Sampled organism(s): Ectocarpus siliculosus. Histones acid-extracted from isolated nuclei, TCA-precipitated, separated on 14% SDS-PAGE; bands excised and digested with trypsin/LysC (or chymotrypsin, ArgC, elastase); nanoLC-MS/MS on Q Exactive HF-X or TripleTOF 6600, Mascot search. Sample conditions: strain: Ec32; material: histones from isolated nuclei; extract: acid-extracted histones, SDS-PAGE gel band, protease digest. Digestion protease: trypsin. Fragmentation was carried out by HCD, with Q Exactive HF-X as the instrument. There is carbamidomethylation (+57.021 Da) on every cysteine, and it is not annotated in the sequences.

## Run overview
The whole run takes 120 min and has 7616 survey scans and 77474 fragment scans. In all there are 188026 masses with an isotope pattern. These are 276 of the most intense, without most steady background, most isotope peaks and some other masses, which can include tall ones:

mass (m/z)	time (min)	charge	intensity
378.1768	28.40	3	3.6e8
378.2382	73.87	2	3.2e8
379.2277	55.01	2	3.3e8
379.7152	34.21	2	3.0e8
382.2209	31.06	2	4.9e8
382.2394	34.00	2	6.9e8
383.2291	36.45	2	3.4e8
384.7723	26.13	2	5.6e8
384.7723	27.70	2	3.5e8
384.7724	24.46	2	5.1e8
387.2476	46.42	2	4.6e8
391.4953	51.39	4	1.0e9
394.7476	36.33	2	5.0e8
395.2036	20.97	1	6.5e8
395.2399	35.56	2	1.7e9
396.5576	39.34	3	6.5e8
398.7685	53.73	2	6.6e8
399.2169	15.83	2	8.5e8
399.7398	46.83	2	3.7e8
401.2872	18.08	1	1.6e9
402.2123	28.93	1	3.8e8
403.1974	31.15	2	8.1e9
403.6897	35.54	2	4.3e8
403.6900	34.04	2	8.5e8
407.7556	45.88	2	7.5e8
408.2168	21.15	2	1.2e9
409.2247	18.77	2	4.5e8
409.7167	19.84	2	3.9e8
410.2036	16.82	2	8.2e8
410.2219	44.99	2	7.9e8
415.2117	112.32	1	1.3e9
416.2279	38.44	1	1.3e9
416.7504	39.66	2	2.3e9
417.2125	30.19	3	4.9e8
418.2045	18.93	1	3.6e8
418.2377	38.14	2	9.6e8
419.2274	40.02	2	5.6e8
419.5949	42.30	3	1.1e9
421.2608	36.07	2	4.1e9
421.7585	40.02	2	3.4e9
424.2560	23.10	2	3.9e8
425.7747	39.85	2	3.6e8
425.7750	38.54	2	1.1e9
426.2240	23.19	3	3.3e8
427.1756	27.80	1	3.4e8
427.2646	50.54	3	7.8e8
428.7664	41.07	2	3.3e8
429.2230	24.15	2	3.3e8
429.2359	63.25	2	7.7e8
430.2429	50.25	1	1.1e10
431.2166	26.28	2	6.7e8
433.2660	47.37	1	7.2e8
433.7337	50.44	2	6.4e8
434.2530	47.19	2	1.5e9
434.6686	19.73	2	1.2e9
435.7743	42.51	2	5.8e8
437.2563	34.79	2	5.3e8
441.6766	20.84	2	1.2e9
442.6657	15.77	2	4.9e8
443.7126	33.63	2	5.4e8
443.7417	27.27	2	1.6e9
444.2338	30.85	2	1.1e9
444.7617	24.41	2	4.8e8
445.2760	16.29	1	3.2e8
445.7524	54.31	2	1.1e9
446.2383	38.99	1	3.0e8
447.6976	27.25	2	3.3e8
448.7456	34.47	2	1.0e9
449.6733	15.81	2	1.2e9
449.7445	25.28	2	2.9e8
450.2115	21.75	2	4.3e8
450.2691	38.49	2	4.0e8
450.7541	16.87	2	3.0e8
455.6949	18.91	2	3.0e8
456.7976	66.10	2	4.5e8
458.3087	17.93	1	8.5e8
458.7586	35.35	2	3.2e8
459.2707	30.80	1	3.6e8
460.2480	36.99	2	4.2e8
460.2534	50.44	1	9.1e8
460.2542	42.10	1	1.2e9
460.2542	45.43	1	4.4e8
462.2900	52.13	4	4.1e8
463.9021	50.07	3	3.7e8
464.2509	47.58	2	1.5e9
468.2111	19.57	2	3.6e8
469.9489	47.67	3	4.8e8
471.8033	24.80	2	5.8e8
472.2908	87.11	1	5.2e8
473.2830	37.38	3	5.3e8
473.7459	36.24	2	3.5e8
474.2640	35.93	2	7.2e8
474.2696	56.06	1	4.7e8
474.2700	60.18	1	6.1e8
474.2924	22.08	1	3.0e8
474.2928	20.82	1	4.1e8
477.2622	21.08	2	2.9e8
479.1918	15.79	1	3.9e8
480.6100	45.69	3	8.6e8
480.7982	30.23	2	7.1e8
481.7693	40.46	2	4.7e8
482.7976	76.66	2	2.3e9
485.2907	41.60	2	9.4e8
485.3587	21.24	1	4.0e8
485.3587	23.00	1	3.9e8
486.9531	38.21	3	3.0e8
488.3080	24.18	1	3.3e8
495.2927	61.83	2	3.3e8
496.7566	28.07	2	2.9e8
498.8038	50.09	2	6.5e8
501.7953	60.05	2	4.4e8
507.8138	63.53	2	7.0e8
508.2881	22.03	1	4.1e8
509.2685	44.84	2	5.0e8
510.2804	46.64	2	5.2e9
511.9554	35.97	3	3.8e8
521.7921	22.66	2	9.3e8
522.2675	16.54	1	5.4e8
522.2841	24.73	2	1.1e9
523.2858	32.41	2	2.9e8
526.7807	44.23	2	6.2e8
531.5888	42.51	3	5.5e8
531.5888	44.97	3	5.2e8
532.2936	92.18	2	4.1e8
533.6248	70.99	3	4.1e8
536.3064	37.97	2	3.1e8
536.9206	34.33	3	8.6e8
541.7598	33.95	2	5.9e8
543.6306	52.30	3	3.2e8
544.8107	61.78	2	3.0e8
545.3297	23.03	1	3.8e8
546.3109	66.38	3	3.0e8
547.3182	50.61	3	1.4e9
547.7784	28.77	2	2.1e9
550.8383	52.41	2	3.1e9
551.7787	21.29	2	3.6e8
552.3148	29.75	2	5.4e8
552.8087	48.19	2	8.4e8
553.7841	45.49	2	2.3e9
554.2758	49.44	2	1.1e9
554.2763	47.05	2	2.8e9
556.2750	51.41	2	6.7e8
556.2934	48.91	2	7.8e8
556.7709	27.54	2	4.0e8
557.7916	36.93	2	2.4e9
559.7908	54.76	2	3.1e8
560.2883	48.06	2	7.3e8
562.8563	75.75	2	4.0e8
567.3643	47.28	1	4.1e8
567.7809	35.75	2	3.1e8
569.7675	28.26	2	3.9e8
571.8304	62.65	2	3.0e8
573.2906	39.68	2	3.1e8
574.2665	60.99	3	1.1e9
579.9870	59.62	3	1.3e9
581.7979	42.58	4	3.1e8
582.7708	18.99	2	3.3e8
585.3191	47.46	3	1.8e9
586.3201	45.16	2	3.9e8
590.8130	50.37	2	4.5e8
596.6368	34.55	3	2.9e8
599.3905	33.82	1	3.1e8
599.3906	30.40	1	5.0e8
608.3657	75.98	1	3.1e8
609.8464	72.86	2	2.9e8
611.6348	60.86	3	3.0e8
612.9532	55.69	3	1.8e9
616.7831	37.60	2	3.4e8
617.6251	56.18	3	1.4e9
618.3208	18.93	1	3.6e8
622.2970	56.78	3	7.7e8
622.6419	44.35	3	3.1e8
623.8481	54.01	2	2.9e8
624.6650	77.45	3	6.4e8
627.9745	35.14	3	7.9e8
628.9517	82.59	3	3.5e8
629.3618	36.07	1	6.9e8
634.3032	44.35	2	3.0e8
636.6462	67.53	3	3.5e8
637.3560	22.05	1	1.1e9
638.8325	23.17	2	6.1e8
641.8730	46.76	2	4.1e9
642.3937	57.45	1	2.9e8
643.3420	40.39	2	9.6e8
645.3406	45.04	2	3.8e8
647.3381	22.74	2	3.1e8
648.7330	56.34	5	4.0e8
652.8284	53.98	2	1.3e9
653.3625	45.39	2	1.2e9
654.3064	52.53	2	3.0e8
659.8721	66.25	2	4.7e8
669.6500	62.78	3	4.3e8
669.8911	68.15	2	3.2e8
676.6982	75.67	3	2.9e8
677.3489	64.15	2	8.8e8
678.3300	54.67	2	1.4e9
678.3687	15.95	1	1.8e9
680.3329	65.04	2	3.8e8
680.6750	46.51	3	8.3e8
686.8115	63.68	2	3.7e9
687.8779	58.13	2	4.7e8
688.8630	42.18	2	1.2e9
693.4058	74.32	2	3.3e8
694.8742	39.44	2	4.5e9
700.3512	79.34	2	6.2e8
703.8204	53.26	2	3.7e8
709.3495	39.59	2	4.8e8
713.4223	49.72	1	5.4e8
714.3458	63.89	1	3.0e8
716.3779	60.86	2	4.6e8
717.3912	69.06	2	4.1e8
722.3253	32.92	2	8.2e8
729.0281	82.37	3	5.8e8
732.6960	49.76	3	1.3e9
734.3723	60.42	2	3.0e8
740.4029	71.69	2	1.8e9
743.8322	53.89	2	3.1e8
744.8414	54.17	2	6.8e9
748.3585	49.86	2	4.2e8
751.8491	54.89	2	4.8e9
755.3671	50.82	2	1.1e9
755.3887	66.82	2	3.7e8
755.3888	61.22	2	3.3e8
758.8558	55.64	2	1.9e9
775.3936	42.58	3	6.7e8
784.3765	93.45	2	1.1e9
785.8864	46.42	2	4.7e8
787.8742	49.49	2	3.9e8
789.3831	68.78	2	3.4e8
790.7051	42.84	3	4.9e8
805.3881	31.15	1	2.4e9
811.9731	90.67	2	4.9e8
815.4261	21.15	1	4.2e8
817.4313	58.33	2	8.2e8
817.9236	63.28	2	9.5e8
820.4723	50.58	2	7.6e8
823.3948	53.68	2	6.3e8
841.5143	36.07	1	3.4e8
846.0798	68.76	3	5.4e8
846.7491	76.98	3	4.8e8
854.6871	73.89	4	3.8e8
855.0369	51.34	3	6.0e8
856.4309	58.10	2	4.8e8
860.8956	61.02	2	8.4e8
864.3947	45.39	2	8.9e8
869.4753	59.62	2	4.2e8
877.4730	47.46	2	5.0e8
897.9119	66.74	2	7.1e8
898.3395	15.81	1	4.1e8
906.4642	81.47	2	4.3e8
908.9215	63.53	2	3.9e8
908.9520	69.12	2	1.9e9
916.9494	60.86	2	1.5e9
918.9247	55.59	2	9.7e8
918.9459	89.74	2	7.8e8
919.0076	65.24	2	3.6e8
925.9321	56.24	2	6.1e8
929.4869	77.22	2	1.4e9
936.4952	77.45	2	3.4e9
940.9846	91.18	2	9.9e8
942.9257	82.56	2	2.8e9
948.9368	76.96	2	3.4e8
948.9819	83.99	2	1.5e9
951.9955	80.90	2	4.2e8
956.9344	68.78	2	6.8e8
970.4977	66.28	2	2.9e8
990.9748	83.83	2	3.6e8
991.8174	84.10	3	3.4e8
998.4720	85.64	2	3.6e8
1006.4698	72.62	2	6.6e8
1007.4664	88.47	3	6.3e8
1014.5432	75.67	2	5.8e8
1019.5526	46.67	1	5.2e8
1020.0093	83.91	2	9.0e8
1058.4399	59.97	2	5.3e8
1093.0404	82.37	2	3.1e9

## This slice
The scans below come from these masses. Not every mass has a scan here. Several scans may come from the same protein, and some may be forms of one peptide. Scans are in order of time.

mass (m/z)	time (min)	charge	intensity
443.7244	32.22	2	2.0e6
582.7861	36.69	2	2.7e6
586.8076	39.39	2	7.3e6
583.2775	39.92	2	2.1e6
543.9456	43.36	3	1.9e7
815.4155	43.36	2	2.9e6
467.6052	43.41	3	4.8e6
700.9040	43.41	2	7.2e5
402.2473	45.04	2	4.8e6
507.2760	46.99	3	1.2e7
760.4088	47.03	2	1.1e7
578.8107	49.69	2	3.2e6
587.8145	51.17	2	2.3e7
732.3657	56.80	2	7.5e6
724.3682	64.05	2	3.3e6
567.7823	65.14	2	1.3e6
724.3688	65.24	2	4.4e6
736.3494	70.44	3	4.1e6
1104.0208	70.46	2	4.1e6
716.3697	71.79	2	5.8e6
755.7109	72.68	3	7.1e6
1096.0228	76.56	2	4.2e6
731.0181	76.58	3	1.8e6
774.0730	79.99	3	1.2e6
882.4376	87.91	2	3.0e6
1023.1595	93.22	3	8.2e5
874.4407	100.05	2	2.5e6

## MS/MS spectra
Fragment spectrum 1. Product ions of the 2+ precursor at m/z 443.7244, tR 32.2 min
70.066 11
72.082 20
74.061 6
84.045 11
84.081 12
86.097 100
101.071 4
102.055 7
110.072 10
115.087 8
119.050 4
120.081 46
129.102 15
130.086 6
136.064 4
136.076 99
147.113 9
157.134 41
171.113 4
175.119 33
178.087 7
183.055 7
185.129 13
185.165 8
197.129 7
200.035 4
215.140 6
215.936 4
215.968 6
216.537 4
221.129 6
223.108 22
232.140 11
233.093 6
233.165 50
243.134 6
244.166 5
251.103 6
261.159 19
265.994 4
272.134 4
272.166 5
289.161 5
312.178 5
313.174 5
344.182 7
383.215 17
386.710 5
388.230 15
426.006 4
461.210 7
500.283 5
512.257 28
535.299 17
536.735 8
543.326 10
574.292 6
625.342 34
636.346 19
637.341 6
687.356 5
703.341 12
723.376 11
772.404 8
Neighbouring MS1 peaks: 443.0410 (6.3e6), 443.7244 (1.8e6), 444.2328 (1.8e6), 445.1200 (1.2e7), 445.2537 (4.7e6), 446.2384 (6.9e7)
Ion assignments:
175.119  y1 +R
289.161  y2 +N
388.230  y3 +V
535.299  y4 +F
636.346  y5 +T
723.376  y6 +S
251.103  b2 +YS
272.134  y2-NH3
233.093  b2-H2O
223.108  a2
72.082  Imm-V
74.061  Imm-T
120.081  Imm-F
136.076  Imm-Y
Peptide: YSTFVNR - 99%
From: HAD-like protein (Esi_0180_0054, D7FNV9)
Apparently also in the isolation window: LFIEAHR, 2+, precursor 443.25. Ions: b2 261.159, y2 312.178, y3 383.215, y4 512.257, y5 625.342, y6 772.404

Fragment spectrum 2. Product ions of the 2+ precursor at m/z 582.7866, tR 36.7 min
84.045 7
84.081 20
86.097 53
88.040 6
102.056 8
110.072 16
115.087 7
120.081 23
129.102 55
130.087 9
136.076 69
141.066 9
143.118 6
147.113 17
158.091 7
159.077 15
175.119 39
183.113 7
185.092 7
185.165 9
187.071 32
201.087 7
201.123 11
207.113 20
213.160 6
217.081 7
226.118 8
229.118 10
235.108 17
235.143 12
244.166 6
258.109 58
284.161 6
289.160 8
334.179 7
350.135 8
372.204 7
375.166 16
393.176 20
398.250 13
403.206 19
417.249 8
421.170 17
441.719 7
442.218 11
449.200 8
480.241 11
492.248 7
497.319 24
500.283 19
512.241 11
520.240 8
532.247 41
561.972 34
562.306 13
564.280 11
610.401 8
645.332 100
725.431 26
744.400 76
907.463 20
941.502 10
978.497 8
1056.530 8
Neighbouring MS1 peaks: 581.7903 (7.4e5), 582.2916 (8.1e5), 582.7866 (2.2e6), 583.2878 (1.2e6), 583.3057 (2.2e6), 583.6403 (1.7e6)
Ion assignments:
175.119  y1 +R
289.160  y3 +GG
403.206  y4 +N
532.247  y5 +E
645.332  y6 +I
744.400  y7 +V
907.463  y8 +Y
978.497  y9 +A
187.071  b2 +AD
258.109  b3 +A
421.170  b4 +Y
520.240  b5 +V
158.091  y1-NH3
159.077  a2
393.176  a4
492.248  a5
185.165  int VI-CO
207.113  int AY-CO
213.160  int VI
235.108  int AY
334.179  int AYV
350.135  int DAY
449.200  int DAYV
84.045  Imm-E-H2O
86.097  Imm-L/I
88.040  Imm-D
102.056  Imm-E
136.076  Imm-Y
Peptide: ADAYVIENGGR - 99%
From: HAD-like protein (Esi_0180_0054, D7FNV9)

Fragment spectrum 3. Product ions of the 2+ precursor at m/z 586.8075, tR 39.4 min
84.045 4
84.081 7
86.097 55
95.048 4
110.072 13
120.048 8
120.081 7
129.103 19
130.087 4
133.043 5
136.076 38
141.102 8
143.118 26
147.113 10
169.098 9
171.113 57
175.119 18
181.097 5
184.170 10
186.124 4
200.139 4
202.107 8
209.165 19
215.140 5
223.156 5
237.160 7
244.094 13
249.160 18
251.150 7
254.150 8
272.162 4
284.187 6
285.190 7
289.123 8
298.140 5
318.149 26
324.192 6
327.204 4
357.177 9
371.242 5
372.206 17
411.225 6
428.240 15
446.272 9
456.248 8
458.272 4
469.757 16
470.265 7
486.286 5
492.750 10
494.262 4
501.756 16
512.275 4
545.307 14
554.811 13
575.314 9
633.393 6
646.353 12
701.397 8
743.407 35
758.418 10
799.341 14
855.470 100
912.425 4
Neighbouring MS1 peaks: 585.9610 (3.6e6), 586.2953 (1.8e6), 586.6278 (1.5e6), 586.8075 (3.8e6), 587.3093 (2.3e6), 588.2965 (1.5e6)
Ion assignments:
175.119  y1 +R
371.242  y3 +PV
458.272  y4 +S
545.307  y5 +S
701.397  y7 +GV
758.418  y8 +G
855.470  y9 +P
428.240  y9 2+
501.756  y10 2+ +M(ox)
171.113  b2 +GI
318.149  b3 +M(ox)
469.757  y10-CH4SO 2+
492.750  y10-H2O 2+
254.150  b3-CH4SO
143.118  a2
554.811  prec-CH4SO 2+
86.097  Imm-L/I
Peptide: GIM(ox)PGGVSSPVR - 99%
From: glutamate-1-semialdehyde 2,1-aminomutase (GSA, D7G5Q0)

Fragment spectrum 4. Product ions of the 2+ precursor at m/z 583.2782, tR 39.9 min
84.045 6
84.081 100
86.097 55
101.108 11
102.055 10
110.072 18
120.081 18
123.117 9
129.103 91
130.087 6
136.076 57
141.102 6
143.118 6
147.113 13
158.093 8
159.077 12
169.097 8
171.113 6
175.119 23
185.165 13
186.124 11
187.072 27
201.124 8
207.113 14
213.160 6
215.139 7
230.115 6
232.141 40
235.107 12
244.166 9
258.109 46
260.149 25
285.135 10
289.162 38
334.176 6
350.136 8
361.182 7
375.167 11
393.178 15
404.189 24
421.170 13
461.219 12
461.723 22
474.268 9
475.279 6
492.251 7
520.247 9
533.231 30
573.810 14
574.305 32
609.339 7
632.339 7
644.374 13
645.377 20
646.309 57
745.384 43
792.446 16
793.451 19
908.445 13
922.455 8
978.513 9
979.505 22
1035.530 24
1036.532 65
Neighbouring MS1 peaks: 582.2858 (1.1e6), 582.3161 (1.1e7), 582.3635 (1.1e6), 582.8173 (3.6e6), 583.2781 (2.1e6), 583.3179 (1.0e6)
Compared with scan 2, the neutral mass is about 0.98 Da heavier. Shared peaks include that scan's b2, b3, b4, y1 and y3. Shifted by that mass: that scan's y4 to 404.189, y5 to 533.231, y7 to 745.384, y8 to 908.445.
Ion assignments:
175.119  y1 +R
232.141  y2 +G
289.162  y3 +G
404.189  y4 +N(deam)
533.231  y5 +E
745.384  y7 +VI
908.445  y8 +Y
187.072  b2 +AD
258.109  b3 +A
421.170  b4 +Y
158.093  y1-NH3
159.077  a2
230.115  a3
393.178  a4
334.176  int AYV
350.136  int DAY
84.045  Imm-E-H2O
86.097  Imm-L/I
102.055  Imm-E
136.076  Imm-Y
Peptide: ADAYVIEN(deam)GGR - 99%
From: HAD-like protein (Esi_0180_0054, D7FNV9)

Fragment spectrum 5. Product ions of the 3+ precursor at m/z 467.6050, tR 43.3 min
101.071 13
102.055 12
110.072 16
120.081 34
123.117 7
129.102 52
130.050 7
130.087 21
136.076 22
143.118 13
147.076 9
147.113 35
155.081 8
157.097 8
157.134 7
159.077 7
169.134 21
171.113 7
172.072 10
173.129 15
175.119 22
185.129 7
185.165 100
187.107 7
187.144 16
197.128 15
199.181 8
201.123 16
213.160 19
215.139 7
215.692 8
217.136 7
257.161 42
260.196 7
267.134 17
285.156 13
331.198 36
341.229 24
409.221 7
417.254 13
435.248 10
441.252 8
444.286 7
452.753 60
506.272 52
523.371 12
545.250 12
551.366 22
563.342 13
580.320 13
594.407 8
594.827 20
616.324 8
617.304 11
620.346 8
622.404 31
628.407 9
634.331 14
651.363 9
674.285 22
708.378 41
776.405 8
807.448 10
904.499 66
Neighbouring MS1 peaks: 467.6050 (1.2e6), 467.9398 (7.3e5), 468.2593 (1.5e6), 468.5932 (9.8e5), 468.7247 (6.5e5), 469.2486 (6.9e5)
Ion assignments:
147.113  y1 +K
417.254  y4 +GGR
580.320  y5 +Y
651.363  y6 +A
708.378  y7 +G
807.448  y8 +V
904.499  y9 +P
452.753  y9 2+
594.827  y13 2+
213.160  b2 +VI
129.102  y1-H2O
130.087  y1-NH3
634.331  y6-NH3
185.165  a2
172.072  int GGG
285.156  int IGGG
136.076  Imm-Y
Peptide: VIGGGLPVGAYGGRK - 99%
From: glutamate-1-semialdehyde 2,1-aminomutase (GSA, D7G5Q0)

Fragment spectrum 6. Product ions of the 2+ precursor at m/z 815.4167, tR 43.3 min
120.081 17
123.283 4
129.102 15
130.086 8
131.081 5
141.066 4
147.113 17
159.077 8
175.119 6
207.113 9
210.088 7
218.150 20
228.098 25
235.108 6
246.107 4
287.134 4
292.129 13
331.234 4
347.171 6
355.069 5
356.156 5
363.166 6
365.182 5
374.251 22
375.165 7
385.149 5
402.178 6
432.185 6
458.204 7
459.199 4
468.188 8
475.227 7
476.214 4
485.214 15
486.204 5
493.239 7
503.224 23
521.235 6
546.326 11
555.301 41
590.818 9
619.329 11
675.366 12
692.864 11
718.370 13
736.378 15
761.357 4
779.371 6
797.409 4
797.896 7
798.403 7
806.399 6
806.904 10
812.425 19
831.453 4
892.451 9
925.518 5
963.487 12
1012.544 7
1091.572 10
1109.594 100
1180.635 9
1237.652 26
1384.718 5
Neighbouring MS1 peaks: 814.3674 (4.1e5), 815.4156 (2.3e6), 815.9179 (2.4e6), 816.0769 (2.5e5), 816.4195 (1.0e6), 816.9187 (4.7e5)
Ion assignments:
147.113  y1 +K
218.150  y2 +A
331.234  y3 +L
546.326  y5 +NT
675.366  y6 +E
812.425  y7 +H
925.518  y8 +L
1012.544  y9 +S
1109.594  y10 +P
555.301  y10 2+
1180.635  y11 +A
590.818  y11 2+
1237.652  y12 +G
619.329  y12 2+
1384.718  y13 +F
692.864  y13 2+
736.378  y14 2+ +S
159.077  b2 +GT
246.107  b3 +S
521.235  b6 +FGA
129.102  y1-H2O
130.086  y1-NH3
141.066  b2-H2O
228.098  b3-H2O
375.165  b4-H2O
432.185  b5-H2O
503.224  b6-H2O
131.081  a2
493.239  a6
806.904  prec-NH3 2+
207.113  int SF-CO
235.108  int SF
292.129  int SFG
363.166  int SFGA
120.081  Imm-F
Peptide: GTSFGAPSLHENTLAK - 99%
From: glutamate-1-semialdehyde 2,1-aminomutase (GSA, D7G5Q0)

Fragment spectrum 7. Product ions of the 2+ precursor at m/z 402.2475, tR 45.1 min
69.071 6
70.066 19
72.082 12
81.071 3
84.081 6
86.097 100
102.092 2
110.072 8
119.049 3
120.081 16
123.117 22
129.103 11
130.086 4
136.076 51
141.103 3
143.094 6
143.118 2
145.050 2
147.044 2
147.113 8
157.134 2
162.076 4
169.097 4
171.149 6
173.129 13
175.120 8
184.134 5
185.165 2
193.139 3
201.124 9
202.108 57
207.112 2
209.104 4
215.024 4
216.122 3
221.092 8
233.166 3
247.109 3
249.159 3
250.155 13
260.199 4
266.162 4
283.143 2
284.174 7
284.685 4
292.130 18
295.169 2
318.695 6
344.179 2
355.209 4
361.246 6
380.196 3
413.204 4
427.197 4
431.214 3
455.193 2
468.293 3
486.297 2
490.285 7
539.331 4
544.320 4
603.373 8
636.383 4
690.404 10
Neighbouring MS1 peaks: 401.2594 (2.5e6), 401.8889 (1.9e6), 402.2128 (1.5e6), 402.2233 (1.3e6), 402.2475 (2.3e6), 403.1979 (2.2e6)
Ion assignments:
147.113  y1 +K
260.199  y2 +L
361.246  y3 +T
490.285  y4 +E
603.373  y5 +I
690.404  y6 +S
201.124  b2 +IS
129.103  y1-H2O
130.086  y1-NH3
173.129  a2
431.214  int SIET
84.081  Imm-K-NH3
86.097  Imm-L/I
Peptide: ISIETLK - 99%
From: HAD-like protein (Esi_0180_0054, D7FNV9)

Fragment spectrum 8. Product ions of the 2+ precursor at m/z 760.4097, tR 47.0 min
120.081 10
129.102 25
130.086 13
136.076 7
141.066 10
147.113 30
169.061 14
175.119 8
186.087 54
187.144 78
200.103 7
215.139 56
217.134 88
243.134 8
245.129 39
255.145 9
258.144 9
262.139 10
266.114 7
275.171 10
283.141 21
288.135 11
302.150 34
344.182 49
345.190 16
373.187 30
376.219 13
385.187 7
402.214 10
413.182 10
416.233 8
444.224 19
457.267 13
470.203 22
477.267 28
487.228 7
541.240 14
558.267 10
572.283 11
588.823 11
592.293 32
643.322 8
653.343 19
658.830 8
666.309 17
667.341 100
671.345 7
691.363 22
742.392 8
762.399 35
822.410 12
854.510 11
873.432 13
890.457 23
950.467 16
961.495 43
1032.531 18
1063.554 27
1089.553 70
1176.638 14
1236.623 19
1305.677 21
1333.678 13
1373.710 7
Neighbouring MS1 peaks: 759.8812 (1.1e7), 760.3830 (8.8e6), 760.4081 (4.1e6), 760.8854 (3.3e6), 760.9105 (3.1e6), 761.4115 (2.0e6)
Ion assignments:
147.113  y1 +K
262.139  y2 +D
666.309  y6
822.410  y7 +R
950.467  y8 +Q
1063.554  y9 +L
1176.638  y10 +I
588.823  y10 2+
1305.677  y11 +E
653.343  y11 2+
215.139  b2 +TL
344.182  b3 +E
457.267  b4 +I
854.510  b7 +LQR
1373.710  b12
129.102  y1-H2O
130.086  y1-NH3
187.144  a2
136.076  Imm-Y
Peptide: TLEILQRPGSYDK - 99%
From: glutamate-1-semialdehyde 2,1-aminomutase (GSA, D7G5Q0)

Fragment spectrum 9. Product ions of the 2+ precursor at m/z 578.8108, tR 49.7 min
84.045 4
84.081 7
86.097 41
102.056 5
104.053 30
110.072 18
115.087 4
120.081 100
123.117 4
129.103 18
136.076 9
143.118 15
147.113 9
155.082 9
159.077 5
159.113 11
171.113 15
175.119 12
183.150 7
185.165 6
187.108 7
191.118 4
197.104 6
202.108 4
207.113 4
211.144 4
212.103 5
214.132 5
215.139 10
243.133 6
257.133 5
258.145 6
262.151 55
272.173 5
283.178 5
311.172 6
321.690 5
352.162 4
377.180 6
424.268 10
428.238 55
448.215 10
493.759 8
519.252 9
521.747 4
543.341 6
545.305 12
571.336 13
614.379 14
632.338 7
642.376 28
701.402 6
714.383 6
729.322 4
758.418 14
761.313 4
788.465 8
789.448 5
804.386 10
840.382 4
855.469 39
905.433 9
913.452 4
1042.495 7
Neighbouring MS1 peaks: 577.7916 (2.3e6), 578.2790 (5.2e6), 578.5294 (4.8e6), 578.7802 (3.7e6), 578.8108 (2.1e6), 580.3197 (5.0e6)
Against scan 3, the neutral mass is about 15.99 Da lighter. Shared peaks include scan 3's b2, y1, y5, y7, y8, y9 and y9 2+. Shifted by that mass, divided by the ion's charge: that scan's y10 2+ to 493.759.
Ion assignments:
175.119  y1 +R
545.305  y5
701.402  y7 +GV
758.418  y8 +G
855.469  y9 +P
428.238  y9 2+
493.759  y10 2+ +M
171.113  b2 +GI
143.118  a2
212.103  int PGG
311.172  int PGGV
86.097  Imm-L/I
104.053  Imm-M
Peptide: GIMPGGVSSPVR - 99%
From: glutamate-1-semialdehyde 2,1-aminomutase (GSA, D7G5Q0)
Apparently also in the isolation window: GRPLFAFSSM(ox)SAHTGDLAADSR, 4+, precursor 578.28. Ions: b2 214.132, y2 262.151, y3 377.180, b4 424.268, y4 448.215, y5 519.252, b5 571.336, y6 632.338, b6 642.376, y8 804.386, y9 905.433, y10 1042.495

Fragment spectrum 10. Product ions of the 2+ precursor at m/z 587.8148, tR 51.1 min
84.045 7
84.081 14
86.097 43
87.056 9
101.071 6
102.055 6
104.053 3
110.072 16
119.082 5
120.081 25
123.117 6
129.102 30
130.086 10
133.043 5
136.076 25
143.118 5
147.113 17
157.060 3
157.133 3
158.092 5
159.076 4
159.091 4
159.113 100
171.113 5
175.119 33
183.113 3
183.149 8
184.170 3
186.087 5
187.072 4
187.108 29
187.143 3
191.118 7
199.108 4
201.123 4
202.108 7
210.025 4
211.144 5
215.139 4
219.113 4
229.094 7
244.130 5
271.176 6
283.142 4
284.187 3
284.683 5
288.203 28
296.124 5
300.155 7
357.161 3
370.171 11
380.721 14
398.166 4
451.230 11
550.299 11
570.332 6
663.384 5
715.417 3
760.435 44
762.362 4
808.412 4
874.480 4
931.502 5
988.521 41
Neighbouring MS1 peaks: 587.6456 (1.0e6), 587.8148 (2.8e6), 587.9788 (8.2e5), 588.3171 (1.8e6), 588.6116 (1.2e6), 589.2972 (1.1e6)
Ion assignments:
175.119  y1 +R
451.230  y3 +FE
550.299  y4 +V
663.384  y5 +I
760.435  y6 +P
380.721  y6 2+
874.480  y7 +N
931.502  y8 +G
988.521  y9 +G
187.108  b2 +SV
244.130  b3 +G
158.092  y1-NH3
283.142  b4-H2O
398.166  b5-NH3
159.113  a2
183.149  int PI-CO
211.144  int PI
229.094  int GGN
84.045  Imm-E-H2O
86.097  Imm-L/I
87.056  Imm-N
102.055  Imm-E
120.081  Imm-F
Peptide: SVGGNPIVFER - 99%
From: glutamate-1-semialdehyde 2,1-aminomutase (GSA, D7G5Q0)

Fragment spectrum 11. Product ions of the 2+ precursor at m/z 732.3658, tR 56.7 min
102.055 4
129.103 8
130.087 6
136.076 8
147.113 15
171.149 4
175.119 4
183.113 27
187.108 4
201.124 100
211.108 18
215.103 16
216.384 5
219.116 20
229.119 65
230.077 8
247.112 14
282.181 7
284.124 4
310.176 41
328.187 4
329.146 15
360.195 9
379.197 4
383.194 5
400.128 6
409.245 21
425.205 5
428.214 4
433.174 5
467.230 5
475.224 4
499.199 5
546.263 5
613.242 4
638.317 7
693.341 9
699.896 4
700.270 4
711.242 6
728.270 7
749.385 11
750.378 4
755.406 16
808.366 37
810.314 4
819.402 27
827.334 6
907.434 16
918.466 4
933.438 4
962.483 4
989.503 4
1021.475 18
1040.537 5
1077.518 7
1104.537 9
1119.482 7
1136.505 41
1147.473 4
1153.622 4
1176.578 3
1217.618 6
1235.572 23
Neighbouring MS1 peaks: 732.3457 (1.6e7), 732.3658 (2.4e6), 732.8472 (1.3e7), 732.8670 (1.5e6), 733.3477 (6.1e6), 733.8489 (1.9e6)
Ion assignments:
175.119  y1 +R
819.402  y7
918.466  y8 +V
989.503  y9 +A
1104.537  y10 +D
1217.618  y11 +I
247.112  b2 +M(ox)V
360.195  b3 +I
475.224  b4 +D
546.263  b5 +A
755.406  y7-CH4SO
1040.537  y10-CH4SO
1153.622  y11-CH4SO
183.113  b2-CH4SO
219.116  a2
Peptide: M(ox)VIDAVPSVDM(ox)VR - 90%
From: glutamate-1-semialdehyde 2,1-aminomutase (GSA, D7G5Q0)

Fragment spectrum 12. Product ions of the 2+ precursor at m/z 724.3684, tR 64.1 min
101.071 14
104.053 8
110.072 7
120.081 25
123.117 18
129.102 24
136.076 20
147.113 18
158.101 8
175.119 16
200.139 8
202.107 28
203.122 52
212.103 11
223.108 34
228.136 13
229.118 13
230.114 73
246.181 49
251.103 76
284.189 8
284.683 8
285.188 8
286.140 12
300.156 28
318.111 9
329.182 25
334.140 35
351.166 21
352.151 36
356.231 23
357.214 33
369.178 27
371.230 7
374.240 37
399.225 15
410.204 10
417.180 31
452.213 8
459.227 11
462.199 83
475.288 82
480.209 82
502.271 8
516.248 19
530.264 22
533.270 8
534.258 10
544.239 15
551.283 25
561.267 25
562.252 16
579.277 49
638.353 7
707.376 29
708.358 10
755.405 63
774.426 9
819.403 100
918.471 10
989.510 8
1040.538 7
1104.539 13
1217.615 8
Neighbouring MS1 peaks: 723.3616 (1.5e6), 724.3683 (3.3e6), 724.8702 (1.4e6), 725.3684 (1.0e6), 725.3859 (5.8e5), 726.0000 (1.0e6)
Relative to scan 11, this peptide measures about 15.99 Da lighter. Shared peaks include that scan's y1, y7, y8, y9, y10 and y11. Shifted by that mass: that scan's b4 to 459.227, b5 to 530.264.
Ion assignments:
175.119  y1 +R
819.403  y7
410.204  y7 2+
918.471  y8 +V
989.510  y9 +A
1104.539  y10 +D
1217.615  y11 +I
459.227  b4
530.264  b5 +A
755.405  y7-CH4SO
1040.538  y10-CH4SO
203.122  a2
502.271  a5
104.053  Imm-M
Peptide: MVIDAVPSVDM(ox)VR - 99%
From: glutamate-1-semialdehyde 2,1-aminomutase (GSA, D7G5Q0)

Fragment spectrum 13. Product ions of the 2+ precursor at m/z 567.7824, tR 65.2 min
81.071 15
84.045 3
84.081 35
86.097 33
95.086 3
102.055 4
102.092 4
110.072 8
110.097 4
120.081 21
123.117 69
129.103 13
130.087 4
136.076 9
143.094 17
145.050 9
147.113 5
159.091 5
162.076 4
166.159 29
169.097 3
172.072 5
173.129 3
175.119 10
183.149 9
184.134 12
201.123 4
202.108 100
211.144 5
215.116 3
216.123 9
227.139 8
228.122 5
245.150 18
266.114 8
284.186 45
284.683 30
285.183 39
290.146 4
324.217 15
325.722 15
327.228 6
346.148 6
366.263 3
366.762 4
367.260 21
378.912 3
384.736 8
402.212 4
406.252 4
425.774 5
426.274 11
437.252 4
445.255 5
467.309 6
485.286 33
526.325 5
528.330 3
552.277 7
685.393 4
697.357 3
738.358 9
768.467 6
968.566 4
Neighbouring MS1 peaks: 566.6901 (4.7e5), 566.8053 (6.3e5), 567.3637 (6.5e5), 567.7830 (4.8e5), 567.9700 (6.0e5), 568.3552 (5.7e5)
Ion assignments:
175.119  y1 +R
437.252  y3 +VY
552.277  y4 +D
738.358  y5 +W
266.114  b3-H2O
102.055  a1
84.045  Imm-E-H2O
86.097  Imm-L/I
136.076  Imm-Y
159.091  Imm-W
Peptide: EGPLWDVYR - 90%
From: HAD-like protein (Esi_0180_0054, D7FNV9)

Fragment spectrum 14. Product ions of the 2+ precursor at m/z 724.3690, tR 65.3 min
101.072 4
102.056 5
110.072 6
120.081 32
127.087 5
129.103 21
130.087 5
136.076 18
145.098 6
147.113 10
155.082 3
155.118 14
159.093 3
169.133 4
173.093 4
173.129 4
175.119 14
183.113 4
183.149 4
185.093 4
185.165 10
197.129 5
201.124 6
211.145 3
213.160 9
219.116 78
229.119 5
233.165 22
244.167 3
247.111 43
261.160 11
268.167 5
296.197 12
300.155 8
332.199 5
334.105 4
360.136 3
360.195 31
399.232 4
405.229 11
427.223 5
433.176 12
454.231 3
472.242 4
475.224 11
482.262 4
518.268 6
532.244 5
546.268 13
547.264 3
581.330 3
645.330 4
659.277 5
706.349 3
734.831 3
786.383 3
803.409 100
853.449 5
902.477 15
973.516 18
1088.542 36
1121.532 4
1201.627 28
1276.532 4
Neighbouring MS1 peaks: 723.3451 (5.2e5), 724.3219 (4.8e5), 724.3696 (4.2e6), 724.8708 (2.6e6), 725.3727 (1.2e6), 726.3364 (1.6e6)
Relative to scan 11, the neutral mass is about 15.99 Da lighter. Recurring here: scan 11's b2, b3, b4 and y1. Shifted by that mass: scan 11's y7 to 803.409, y8 to 902.477, y9 to 973.516, y10 to 1088.542, y11 to 1201.627.
Ion assignments:
175.119  y1 +R
405.229  y3 +MV
803.409  y7
902.477  y8 +V
973.516  y9 +A
1088.542  y10 +D
1201.627  y11 +I
247.111  b2 +M(ox)V
360.195  b3 +I
475.224  b4 +D
645.330  b6 +AV
786.383  y7-NH3
183.113  b2-CH4SO
296.197  b3-CH4SO
482.262  b5-CH4SO
581.330  b6-CH4SO
219.116  a2
332.199  a3
169.133  int VP-CO
185.093  int PS
185.165  int VI-CO
197.129  int VP
201.124  int ID-CO
213.160  int VI
229.119  int ID
268.167  int AVP
300.155  int IDA
433.176  int SVDM
Peptide: M(ox)VIDAVPSVDMVR - 99%
From: glutamate-1-semialdehyde 2,1-aminomutase (GSA, D7G5Q0)

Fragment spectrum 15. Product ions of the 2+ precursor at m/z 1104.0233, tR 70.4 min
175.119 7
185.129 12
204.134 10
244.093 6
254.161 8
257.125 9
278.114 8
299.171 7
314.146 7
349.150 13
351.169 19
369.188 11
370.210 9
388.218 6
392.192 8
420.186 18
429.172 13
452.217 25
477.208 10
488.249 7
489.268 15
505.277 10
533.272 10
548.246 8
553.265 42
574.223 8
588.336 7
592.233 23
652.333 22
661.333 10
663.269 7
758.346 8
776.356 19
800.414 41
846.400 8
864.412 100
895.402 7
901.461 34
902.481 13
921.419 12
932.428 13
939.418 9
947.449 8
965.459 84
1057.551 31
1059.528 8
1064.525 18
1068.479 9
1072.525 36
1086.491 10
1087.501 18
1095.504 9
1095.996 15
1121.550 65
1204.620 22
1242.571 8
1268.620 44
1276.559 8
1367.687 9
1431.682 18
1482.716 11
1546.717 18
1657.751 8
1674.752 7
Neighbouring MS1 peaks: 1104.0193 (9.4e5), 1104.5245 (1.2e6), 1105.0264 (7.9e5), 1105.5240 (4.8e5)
Ion assignments:
204.134  y2 +GK
351.169  y3 +M(ox)
452.217  y4 +T
553.265  y5 +T
652.333  y6 +V
864.412  y8 +PD
965.459  y9 +T
1064.525  y10 +V
1121.550  y11 +G
1268.620  y12 +F
1431.682  y13 +Y
1546.717  y14 +D
185.129  b2 +IA
533.272  b6
661.333  b7 +Q
776.356  b8 +D
939.418  b9 +Y
1086.491  b10 +F
1242.571  b12 +GV
388.218  y4-CH4SO
489.268  y5-CH4SO
588.336  y6-CH4SO
800.414  y8-CH4SO
846.400  y8-H2O
901.461  y9-CH4SO
947.449  y9-H2O
1057.551  y11-CH4SO
1204.620  y12-CH4SO
1367.687  y13-CH4SO
1482.716  y14-CH4SO
1657.751  y15-NH3
758.346  b8-H2O
1068.479  b10-H2O
505.277  a6
1095.504  prec-NH3 2+
244.093  int QD
257.125  int GAQ
278.114  int YGG
314.146  int GGAQ
349.150  int AYGG
1095.996  prec-NH3 2+ 13C
Peptide: IAYGGAQDYFGVTPDVTTM(ox)GK - 99%
From: glutamate-1-semialdehyde 2,1-aminomutase (GSA, D7G5Q0)

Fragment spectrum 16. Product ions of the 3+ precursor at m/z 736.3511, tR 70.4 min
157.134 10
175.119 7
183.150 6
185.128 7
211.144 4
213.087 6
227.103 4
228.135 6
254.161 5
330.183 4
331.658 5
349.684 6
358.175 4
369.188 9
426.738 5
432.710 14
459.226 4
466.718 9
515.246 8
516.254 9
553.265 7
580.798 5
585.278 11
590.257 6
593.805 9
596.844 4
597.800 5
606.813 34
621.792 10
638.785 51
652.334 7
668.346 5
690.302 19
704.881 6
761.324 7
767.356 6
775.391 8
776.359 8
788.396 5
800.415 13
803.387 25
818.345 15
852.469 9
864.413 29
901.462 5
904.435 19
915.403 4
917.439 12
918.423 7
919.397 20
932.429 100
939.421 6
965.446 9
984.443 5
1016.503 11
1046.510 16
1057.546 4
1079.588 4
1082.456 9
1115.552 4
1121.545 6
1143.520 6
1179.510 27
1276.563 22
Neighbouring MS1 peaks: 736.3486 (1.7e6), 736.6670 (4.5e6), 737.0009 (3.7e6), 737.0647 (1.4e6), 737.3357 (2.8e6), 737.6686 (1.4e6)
Same neutral mass as scan 15, at another charge and at about the same time. Recurring here: scan 15's b2, b8, b9, y5, y6, y8 and y11.
Ion assignments:
553.265  y5
652.334  y6 +V
767.356  y7 +D
864.413  y8 +P
432.710  y8 2+
1121.545  y11 +GVT
185.128  b2 +IA
776.359  b8
939.421  b9 +Y
1143.520  b11 +FG
800.415  y8-CH4SO
901.462  y9-CH4SO
1046.510  y10-H2O
1057.546  y11-CH4SO
330.183  b3-H2O
157.134  a2
Peptide: IAYGGAQDYFGVTPDVTTM(ox)GK - 99%
From: glutamate-1-semialdehyde 2,1-aminomutase (GSA, D7G5Q0)

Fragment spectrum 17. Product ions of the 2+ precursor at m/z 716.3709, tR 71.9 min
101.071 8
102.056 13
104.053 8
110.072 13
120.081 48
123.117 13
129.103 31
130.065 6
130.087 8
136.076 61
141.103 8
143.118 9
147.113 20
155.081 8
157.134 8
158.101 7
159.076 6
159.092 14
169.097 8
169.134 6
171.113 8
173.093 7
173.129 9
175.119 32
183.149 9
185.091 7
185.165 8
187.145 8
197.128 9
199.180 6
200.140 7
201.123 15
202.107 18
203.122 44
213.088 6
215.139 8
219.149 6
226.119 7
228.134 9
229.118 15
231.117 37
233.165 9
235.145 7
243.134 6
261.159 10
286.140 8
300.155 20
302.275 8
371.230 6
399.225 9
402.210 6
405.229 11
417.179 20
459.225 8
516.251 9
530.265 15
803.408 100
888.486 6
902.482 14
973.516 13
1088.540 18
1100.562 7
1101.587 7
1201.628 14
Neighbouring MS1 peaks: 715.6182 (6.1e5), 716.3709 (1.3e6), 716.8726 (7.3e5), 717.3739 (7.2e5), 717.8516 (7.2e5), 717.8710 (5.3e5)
Compared with scan 12, this peptide measures about 15.99 Da lighter. Shared peaks include that scan's b4, b5 and y1. Moved by the same mass, divided by the ion's charge: that scan's y7 to 803.408, y7 2+ to 402.210, y8 to 902.482, y9 to 973.516, y10 to 1088.540.
Ion assignments:
175.119  y1 +R
405.229  y3 +MV
803.408  y7
402.210  y7 2+
902.482  y8 +V
973.516  y9 +A
1088.540  y10 +D
1201.628  y11 +I
231.117  b2 +MV
459.225  b4 +ID
530.265  b5 +A
203.122  a2
286.140  int DAV
300.155  int IDA
399.225  int VIDA
104.053  Imm-M
Peptide: MVIDAVPSVDMVR - 99%
From: glutamate-1-semialdehyde 2,1-aminomutase (GSA, D7G5Q0)

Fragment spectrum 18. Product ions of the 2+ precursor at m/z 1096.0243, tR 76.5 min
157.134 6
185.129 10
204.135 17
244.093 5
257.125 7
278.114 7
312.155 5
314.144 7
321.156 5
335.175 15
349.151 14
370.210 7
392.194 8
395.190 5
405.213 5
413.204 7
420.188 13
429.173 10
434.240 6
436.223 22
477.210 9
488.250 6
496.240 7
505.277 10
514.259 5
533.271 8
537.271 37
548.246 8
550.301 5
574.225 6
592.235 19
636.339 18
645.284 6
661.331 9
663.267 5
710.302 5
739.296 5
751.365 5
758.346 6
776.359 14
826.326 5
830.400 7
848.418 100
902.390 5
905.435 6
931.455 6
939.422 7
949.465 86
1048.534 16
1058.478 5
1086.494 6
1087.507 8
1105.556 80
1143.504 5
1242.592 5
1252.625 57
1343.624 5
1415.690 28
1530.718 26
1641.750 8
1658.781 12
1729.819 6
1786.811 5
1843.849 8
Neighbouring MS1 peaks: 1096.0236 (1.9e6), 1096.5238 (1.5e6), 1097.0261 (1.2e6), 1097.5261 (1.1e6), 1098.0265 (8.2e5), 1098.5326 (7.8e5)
Against scan 16, the neutral mass is about 16.00 Da lighter. Recurring here: scan 16's b2, b8, b9 and b11. Shifted by that mass: scan 16's y5 to 537.271, y6 to 636.339, y7 to 751.365, y8 to 848.418, y11 to 1105.556.
Ion assignments:
204.135  y2 +GK
335.175  y3 +M
436.223  y4 +T
537.271  y5 +T
636.339  y6 +V
751.365  y7 +D
848.418  y8 +P
949.465  y9 +T
1048.534  y10 +V
1105.556  y11 +G
1252.625  y12 +F
1415.690  y13 +Y
1530.718  y14 +D
1658.781  y15 +Q
1729.819  y16 +A
1843.849  y18 +GG
185.129  b2 +IA
405.213  b4 +YG
533.271  b6 +GA
661.331  b7 +Q
776.359  b8 +D
939.422  b9 +Y
1086.494  b10 +F
1143.504  b11 +G
1343.624  b13 +VT
931.455  y9-H2O
1641.750  y15-NH3
758.346  b8-H2O
157.134  a2
505.277  a6
1087.507  prec-NH3 2+
244.093  int QD
257.125  int GAQ
278.114  int YGG
312.155  int PDV
314.144  int GGAQ
349.151  int AYGG
413.204  int VTPD
Peptide: IAYGGAQDYFGVTPDVTTMGK - 99%
From: glutamate-1-semialdehyde 2,1-aminomutase (GSA, D7G5Q0)

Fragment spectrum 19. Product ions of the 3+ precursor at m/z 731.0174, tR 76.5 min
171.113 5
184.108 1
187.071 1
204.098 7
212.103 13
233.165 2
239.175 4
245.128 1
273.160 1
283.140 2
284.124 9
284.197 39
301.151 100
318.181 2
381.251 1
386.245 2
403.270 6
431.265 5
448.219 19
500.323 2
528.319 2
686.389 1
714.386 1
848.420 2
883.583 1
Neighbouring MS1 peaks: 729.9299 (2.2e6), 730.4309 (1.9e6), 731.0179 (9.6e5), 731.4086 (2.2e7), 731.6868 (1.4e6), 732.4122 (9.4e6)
Ion assignments:
848.420  y8
Peptide: IAYGGAQDYFGVTPDVTTMGK - 60%
From: glutamate-1-semialdehyde 2,1-aminomutase (GSA, D7G5Q0), if the peptide is right

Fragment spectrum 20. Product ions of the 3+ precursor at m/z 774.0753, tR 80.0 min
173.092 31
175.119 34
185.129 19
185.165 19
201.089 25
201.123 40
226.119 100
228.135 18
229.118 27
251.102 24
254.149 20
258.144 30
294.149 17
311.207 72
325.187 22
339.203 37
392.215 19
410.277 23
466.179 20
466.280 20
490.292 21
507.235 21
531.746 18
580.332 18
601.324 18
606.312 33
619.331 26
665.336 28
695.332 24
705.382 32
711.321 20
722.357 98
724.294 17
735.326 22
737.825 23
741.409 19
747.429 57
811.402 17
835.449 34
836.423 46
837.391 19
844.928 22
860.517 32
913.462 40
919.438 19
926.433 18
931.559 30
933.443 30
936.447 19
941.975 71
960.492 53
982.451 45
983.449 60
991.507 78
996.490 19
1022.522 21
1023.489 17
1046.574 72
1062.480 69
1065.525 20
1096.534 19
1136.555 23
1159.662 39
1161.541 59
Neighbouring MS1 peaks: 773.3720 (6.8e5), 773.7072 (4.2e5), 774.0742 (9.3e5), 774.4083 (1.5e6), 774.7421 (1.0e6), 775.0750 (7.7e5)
Ion assignments:
490.292  y4
619.331  y5 +E
747.429  y6 +K
860.517  y7 +I
931.559  y8 +A
466.280  y8 2+
1046.574  y9 +D
1159.662  y10 +L
580.332  y10 2+
844.928  y15 2+
913.462  y16 2+ +H
941.975  y17 2+ +G
991.507  y18 2+ +V
226.119  b3 +GPA
339.203  b4 +I
933.443  b10
1062.480  b11 +E
531.746  b11 2+
1161.541  b12 +V
695.332  b14 2+ +LD
258.144  y2-H2O
601.324  y5-H2O
836.423  y15-NH3 2+
311.207  a4
185.129  int AI
201.123  int EV-CO
229.118  int EV
Peptide: GPAIVGHADDEVLDAIKETLEK - 99%
From: glutamate-1-semialdehyde 2,1-aminomutase (GSA, D7G5Q0)

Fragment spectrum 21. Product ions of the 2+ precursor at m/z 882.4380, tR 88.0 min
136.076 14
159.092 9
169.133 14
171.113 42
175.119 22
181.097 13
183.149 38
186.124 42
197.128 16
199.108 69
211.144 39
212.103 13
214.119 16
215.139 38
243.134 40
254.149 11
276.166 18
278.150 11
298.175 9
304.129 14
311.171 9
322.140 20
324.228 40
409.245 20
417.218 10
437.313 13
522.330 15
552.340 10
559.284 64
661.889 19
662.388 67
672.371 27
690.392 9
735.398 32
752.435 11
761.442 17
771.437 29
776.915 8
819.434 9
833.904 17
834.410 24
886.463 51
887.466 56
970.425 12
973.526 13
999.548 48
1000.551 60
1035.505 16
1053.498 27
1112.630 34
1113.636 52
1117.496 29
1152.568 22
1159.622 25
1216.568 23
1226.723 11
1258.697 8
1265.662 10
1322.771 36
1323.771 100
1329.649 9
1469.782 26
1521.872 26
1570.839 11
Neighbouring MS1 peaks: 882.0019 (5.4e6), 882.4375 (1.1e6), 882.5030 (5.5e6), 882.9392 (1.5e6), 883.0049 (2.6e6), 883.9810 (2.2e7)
Ion assignments:
175.119  y1 +R
970.425  y8
1117.496  y9 +F
1216.568  y10 +V
1329.649  y11 +L
322.140  b3 +YGT
1053.498  y9-CH4SO
1152.568  y10-CH4SO
304.129  b3-H2O
417.218  b4-H2O
136.076  Imm-Y
Peptide: YGTLLVFDEVM(ox)TGFR - 90%
From: glutamate-1-semialdehyde 2,1-aminomutase (GSA, D7G5Q0)

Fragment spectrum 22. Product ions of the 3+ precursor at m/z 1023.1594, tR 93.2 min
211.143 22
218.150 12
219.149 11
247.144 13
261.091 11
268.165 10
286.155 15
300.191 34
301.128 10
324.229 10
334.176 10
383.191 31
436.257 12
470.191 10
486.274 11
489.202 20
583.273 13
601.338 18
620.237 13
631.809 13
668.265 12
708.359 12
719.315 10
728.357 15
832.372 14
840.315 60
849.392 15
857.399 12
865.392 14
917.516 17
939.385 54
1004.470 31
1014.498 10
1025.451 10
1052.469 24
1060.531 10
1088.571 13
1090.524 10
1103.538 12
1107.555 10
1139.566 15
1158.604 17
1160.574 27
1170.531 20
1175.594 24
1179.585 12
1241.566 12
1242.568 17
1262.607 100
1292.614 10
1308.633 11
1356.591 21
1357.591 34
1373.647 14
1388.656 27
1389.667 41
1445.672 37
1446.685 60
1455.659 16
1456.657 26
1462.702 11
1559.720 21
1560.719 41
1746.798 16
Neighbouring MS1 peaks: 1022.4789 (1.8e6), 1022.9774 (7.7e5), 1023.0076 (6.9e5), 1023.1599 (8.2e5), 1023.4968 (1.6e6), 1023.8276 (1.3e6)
Ion assignments:
917.516  y9
1088.571  y11 +GN
1175.594  y12 +S
1139.566  y23 2+
489.202  b4
620.237  b5 +M
719.315  b6 +V
300.191  y3-NH3
1158.604  y12-NH3
Peptide: DIMEMVAPAGPM(ox)YQAGTLSGNPLAM(ox)TAGIK - 60%
From: glutamate-1-semialdehyde 2,1-aminomutase (GSA, D7G5Q0), if the peptide is right
Apparently also in the isolation window: TVVWNGPMGVFEYEAFAK, 2+, precursor 1023.00. Ions: y2 218.150, y4 436.257, b4 486.274, y8 1004.470, y9 1103.538, y12 1388.656, y13 1445.672, y14 1559.720

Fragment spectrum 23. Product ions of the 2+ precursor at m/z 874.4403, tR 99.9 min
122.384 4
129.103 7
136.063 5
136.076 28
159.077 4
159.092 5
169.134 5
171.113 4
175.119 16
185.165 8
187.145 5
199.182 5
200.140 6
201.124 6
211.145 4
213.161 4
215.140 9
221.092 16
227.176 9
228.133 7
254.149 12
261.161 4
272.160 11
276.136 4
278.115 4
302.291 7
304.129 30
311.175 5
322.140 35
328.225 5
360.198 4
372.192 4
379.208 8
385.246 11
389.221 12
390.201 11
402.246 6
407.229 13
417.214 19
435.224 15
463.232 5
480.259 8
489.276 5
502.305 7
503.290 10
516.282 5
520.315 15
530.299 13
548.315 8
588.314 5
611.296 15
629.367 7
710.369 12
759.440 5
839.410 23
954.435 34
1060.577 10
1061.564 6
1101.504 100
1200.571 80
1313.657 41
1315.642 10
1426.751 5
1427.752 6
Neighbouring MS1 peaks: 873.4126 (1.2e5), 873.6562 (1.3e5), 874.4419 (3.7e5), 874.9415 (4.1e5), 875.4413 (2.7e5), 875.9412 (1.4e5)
Compared with scan 21, the neutral mass is about 16.00 Da lighter. Recurring here: scan 21's b3 and y1. Shifted by that mass: that scan's y8 to 954.435, y9 to 1101.504, y10 to 1200.571, y11 to 1313.657.
Ion assignments:
175.119  y1 +R
379.208  y3 +GF
480.259  y4 +T
611.296  y5 +M
710.369  y6 +V
839.410  y7 +E
954.435  y8 +D
1101.504  y9 +F
1200.571  y10 +V
1313.657  y11 +L
1426.751  y12 +L
221.092  b2 +YG
322.140  b3 +T
435.224  b4 +L
548.315  b5 +L
463.232  y4-NH3
304.129  b3-H2O
417.214  b4-H2O
530.299  b5-H2O
629.367  b6-H2O
407.229  a4
520.315  a5
159.077  int GT
185.165  int LV-CO
187.145  int TL-CO
199.182  int LL-CO
213.161  int LV
215.140  int TL
227.176  int LL
254.149  int GTL-H2O
272.160  int GTL
328.225  int TLL
385.246  int GTLL
136.076  Imm-Y
1427.752  y12 13C
Peptide: YGTLLVFDEVMTGFR - 99%
From: glutamate-1-semialdehyde 2,1-aminomutase (GSA, D7G5Q0)

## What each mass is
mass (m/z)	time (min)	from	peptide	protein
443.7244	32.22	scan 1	YSTFVNR	HAD-like protein (D7FNV9)
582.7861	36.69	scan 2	ADAYVIENGGR	HAD-like protein (D7FNV9)
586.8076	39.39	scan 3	GIM(ox)PGGVSSPVR	GSA
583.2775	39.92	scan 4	ADAYVIEN(deam)GGR	HAD-like protein (D7FNV9)
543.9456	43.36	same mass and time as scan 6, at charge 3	GTSFGAPSLHENTLAK	GSA
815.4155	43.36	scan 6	GTSFGAPSLHENTLAK	GSA
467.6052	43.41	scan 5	VIGGGLPVGAYGGRK	GSA
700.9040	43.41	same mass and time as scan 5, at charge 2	VIGGGLPVGAYGGRK	GSA
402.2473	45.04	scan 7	ISIETLK	HAD-like protein (D7FNV9)
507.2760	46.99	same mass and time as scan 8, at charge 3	TLEILQRPGSYDK	GSA
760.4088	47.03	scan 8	TLEILQRPGSYDK	GSA
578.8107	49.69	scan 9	GIMPGGVSSPVR	GSA
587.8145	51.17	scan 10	SVGGNPIVFER	GSA
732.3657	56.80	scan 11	M(ox)VIDAVPSVDM(ox)VR	GSA
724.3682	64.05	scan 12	MVIDAVPSVDM(ox)VR	GSA
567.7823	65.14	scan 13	EGPLWDVYR	HAD-like protein (D7FNV9)
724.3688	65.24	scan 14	M(ox)VIDAVPSVDMVR	GSA
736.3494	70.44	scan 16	IAYGGAQDYFGVTPDVTTM(ox)GK	GSA
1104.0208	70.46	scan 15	IAYGGAQDYFGVTPDVTTM(ox)GK	GSA
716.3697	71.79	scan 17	MVIDAVPSVDMVR	GSA
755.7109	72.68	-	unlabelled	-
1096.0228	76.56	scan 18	IAYGGAQDYFGVTPDVTTMGK	GSA
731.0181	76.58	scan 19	IAYGGAQDYFGVTPDVTTMGK (uncertain)	GSA, if the peptide is right
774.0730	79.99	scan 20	GPAIVGHADDEVLDAIKETLEK	GSA
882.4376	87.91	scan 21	YGTLLVFDEVM(ox)TGFR	GSA
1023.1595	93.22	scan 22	DIMEMVAPAGPM(ox)YQAGTLSGNPLAM(ox)TAGIK (uncertain)	GSA, if the peptide is right
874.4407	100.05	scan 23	YGTLLVFDEVMTGFR	GSA

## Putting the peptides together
- Scans 1, 2, 4, 7 and 13: 4 peptides of HAD-like protein (Esi_0180_0054, D7FNV9). These scans cover residues 58-64, 84-90, 97-107 and 194-202 of its 372 residues.
- Scans 3, 5, 6, 8, 9, 10, 11, 12, 14, 15, 16, 17, 18, 20, 21 and 23: 9 peptides of glutamate-1-semialdehyde 2,1-aminomutase (GSA, D7G5Q0). These scans cover residues 72-83, 87-97, 119-169, 287-337 and 368-380 of its 482 residues. Scans 19 and 22 may belong here too.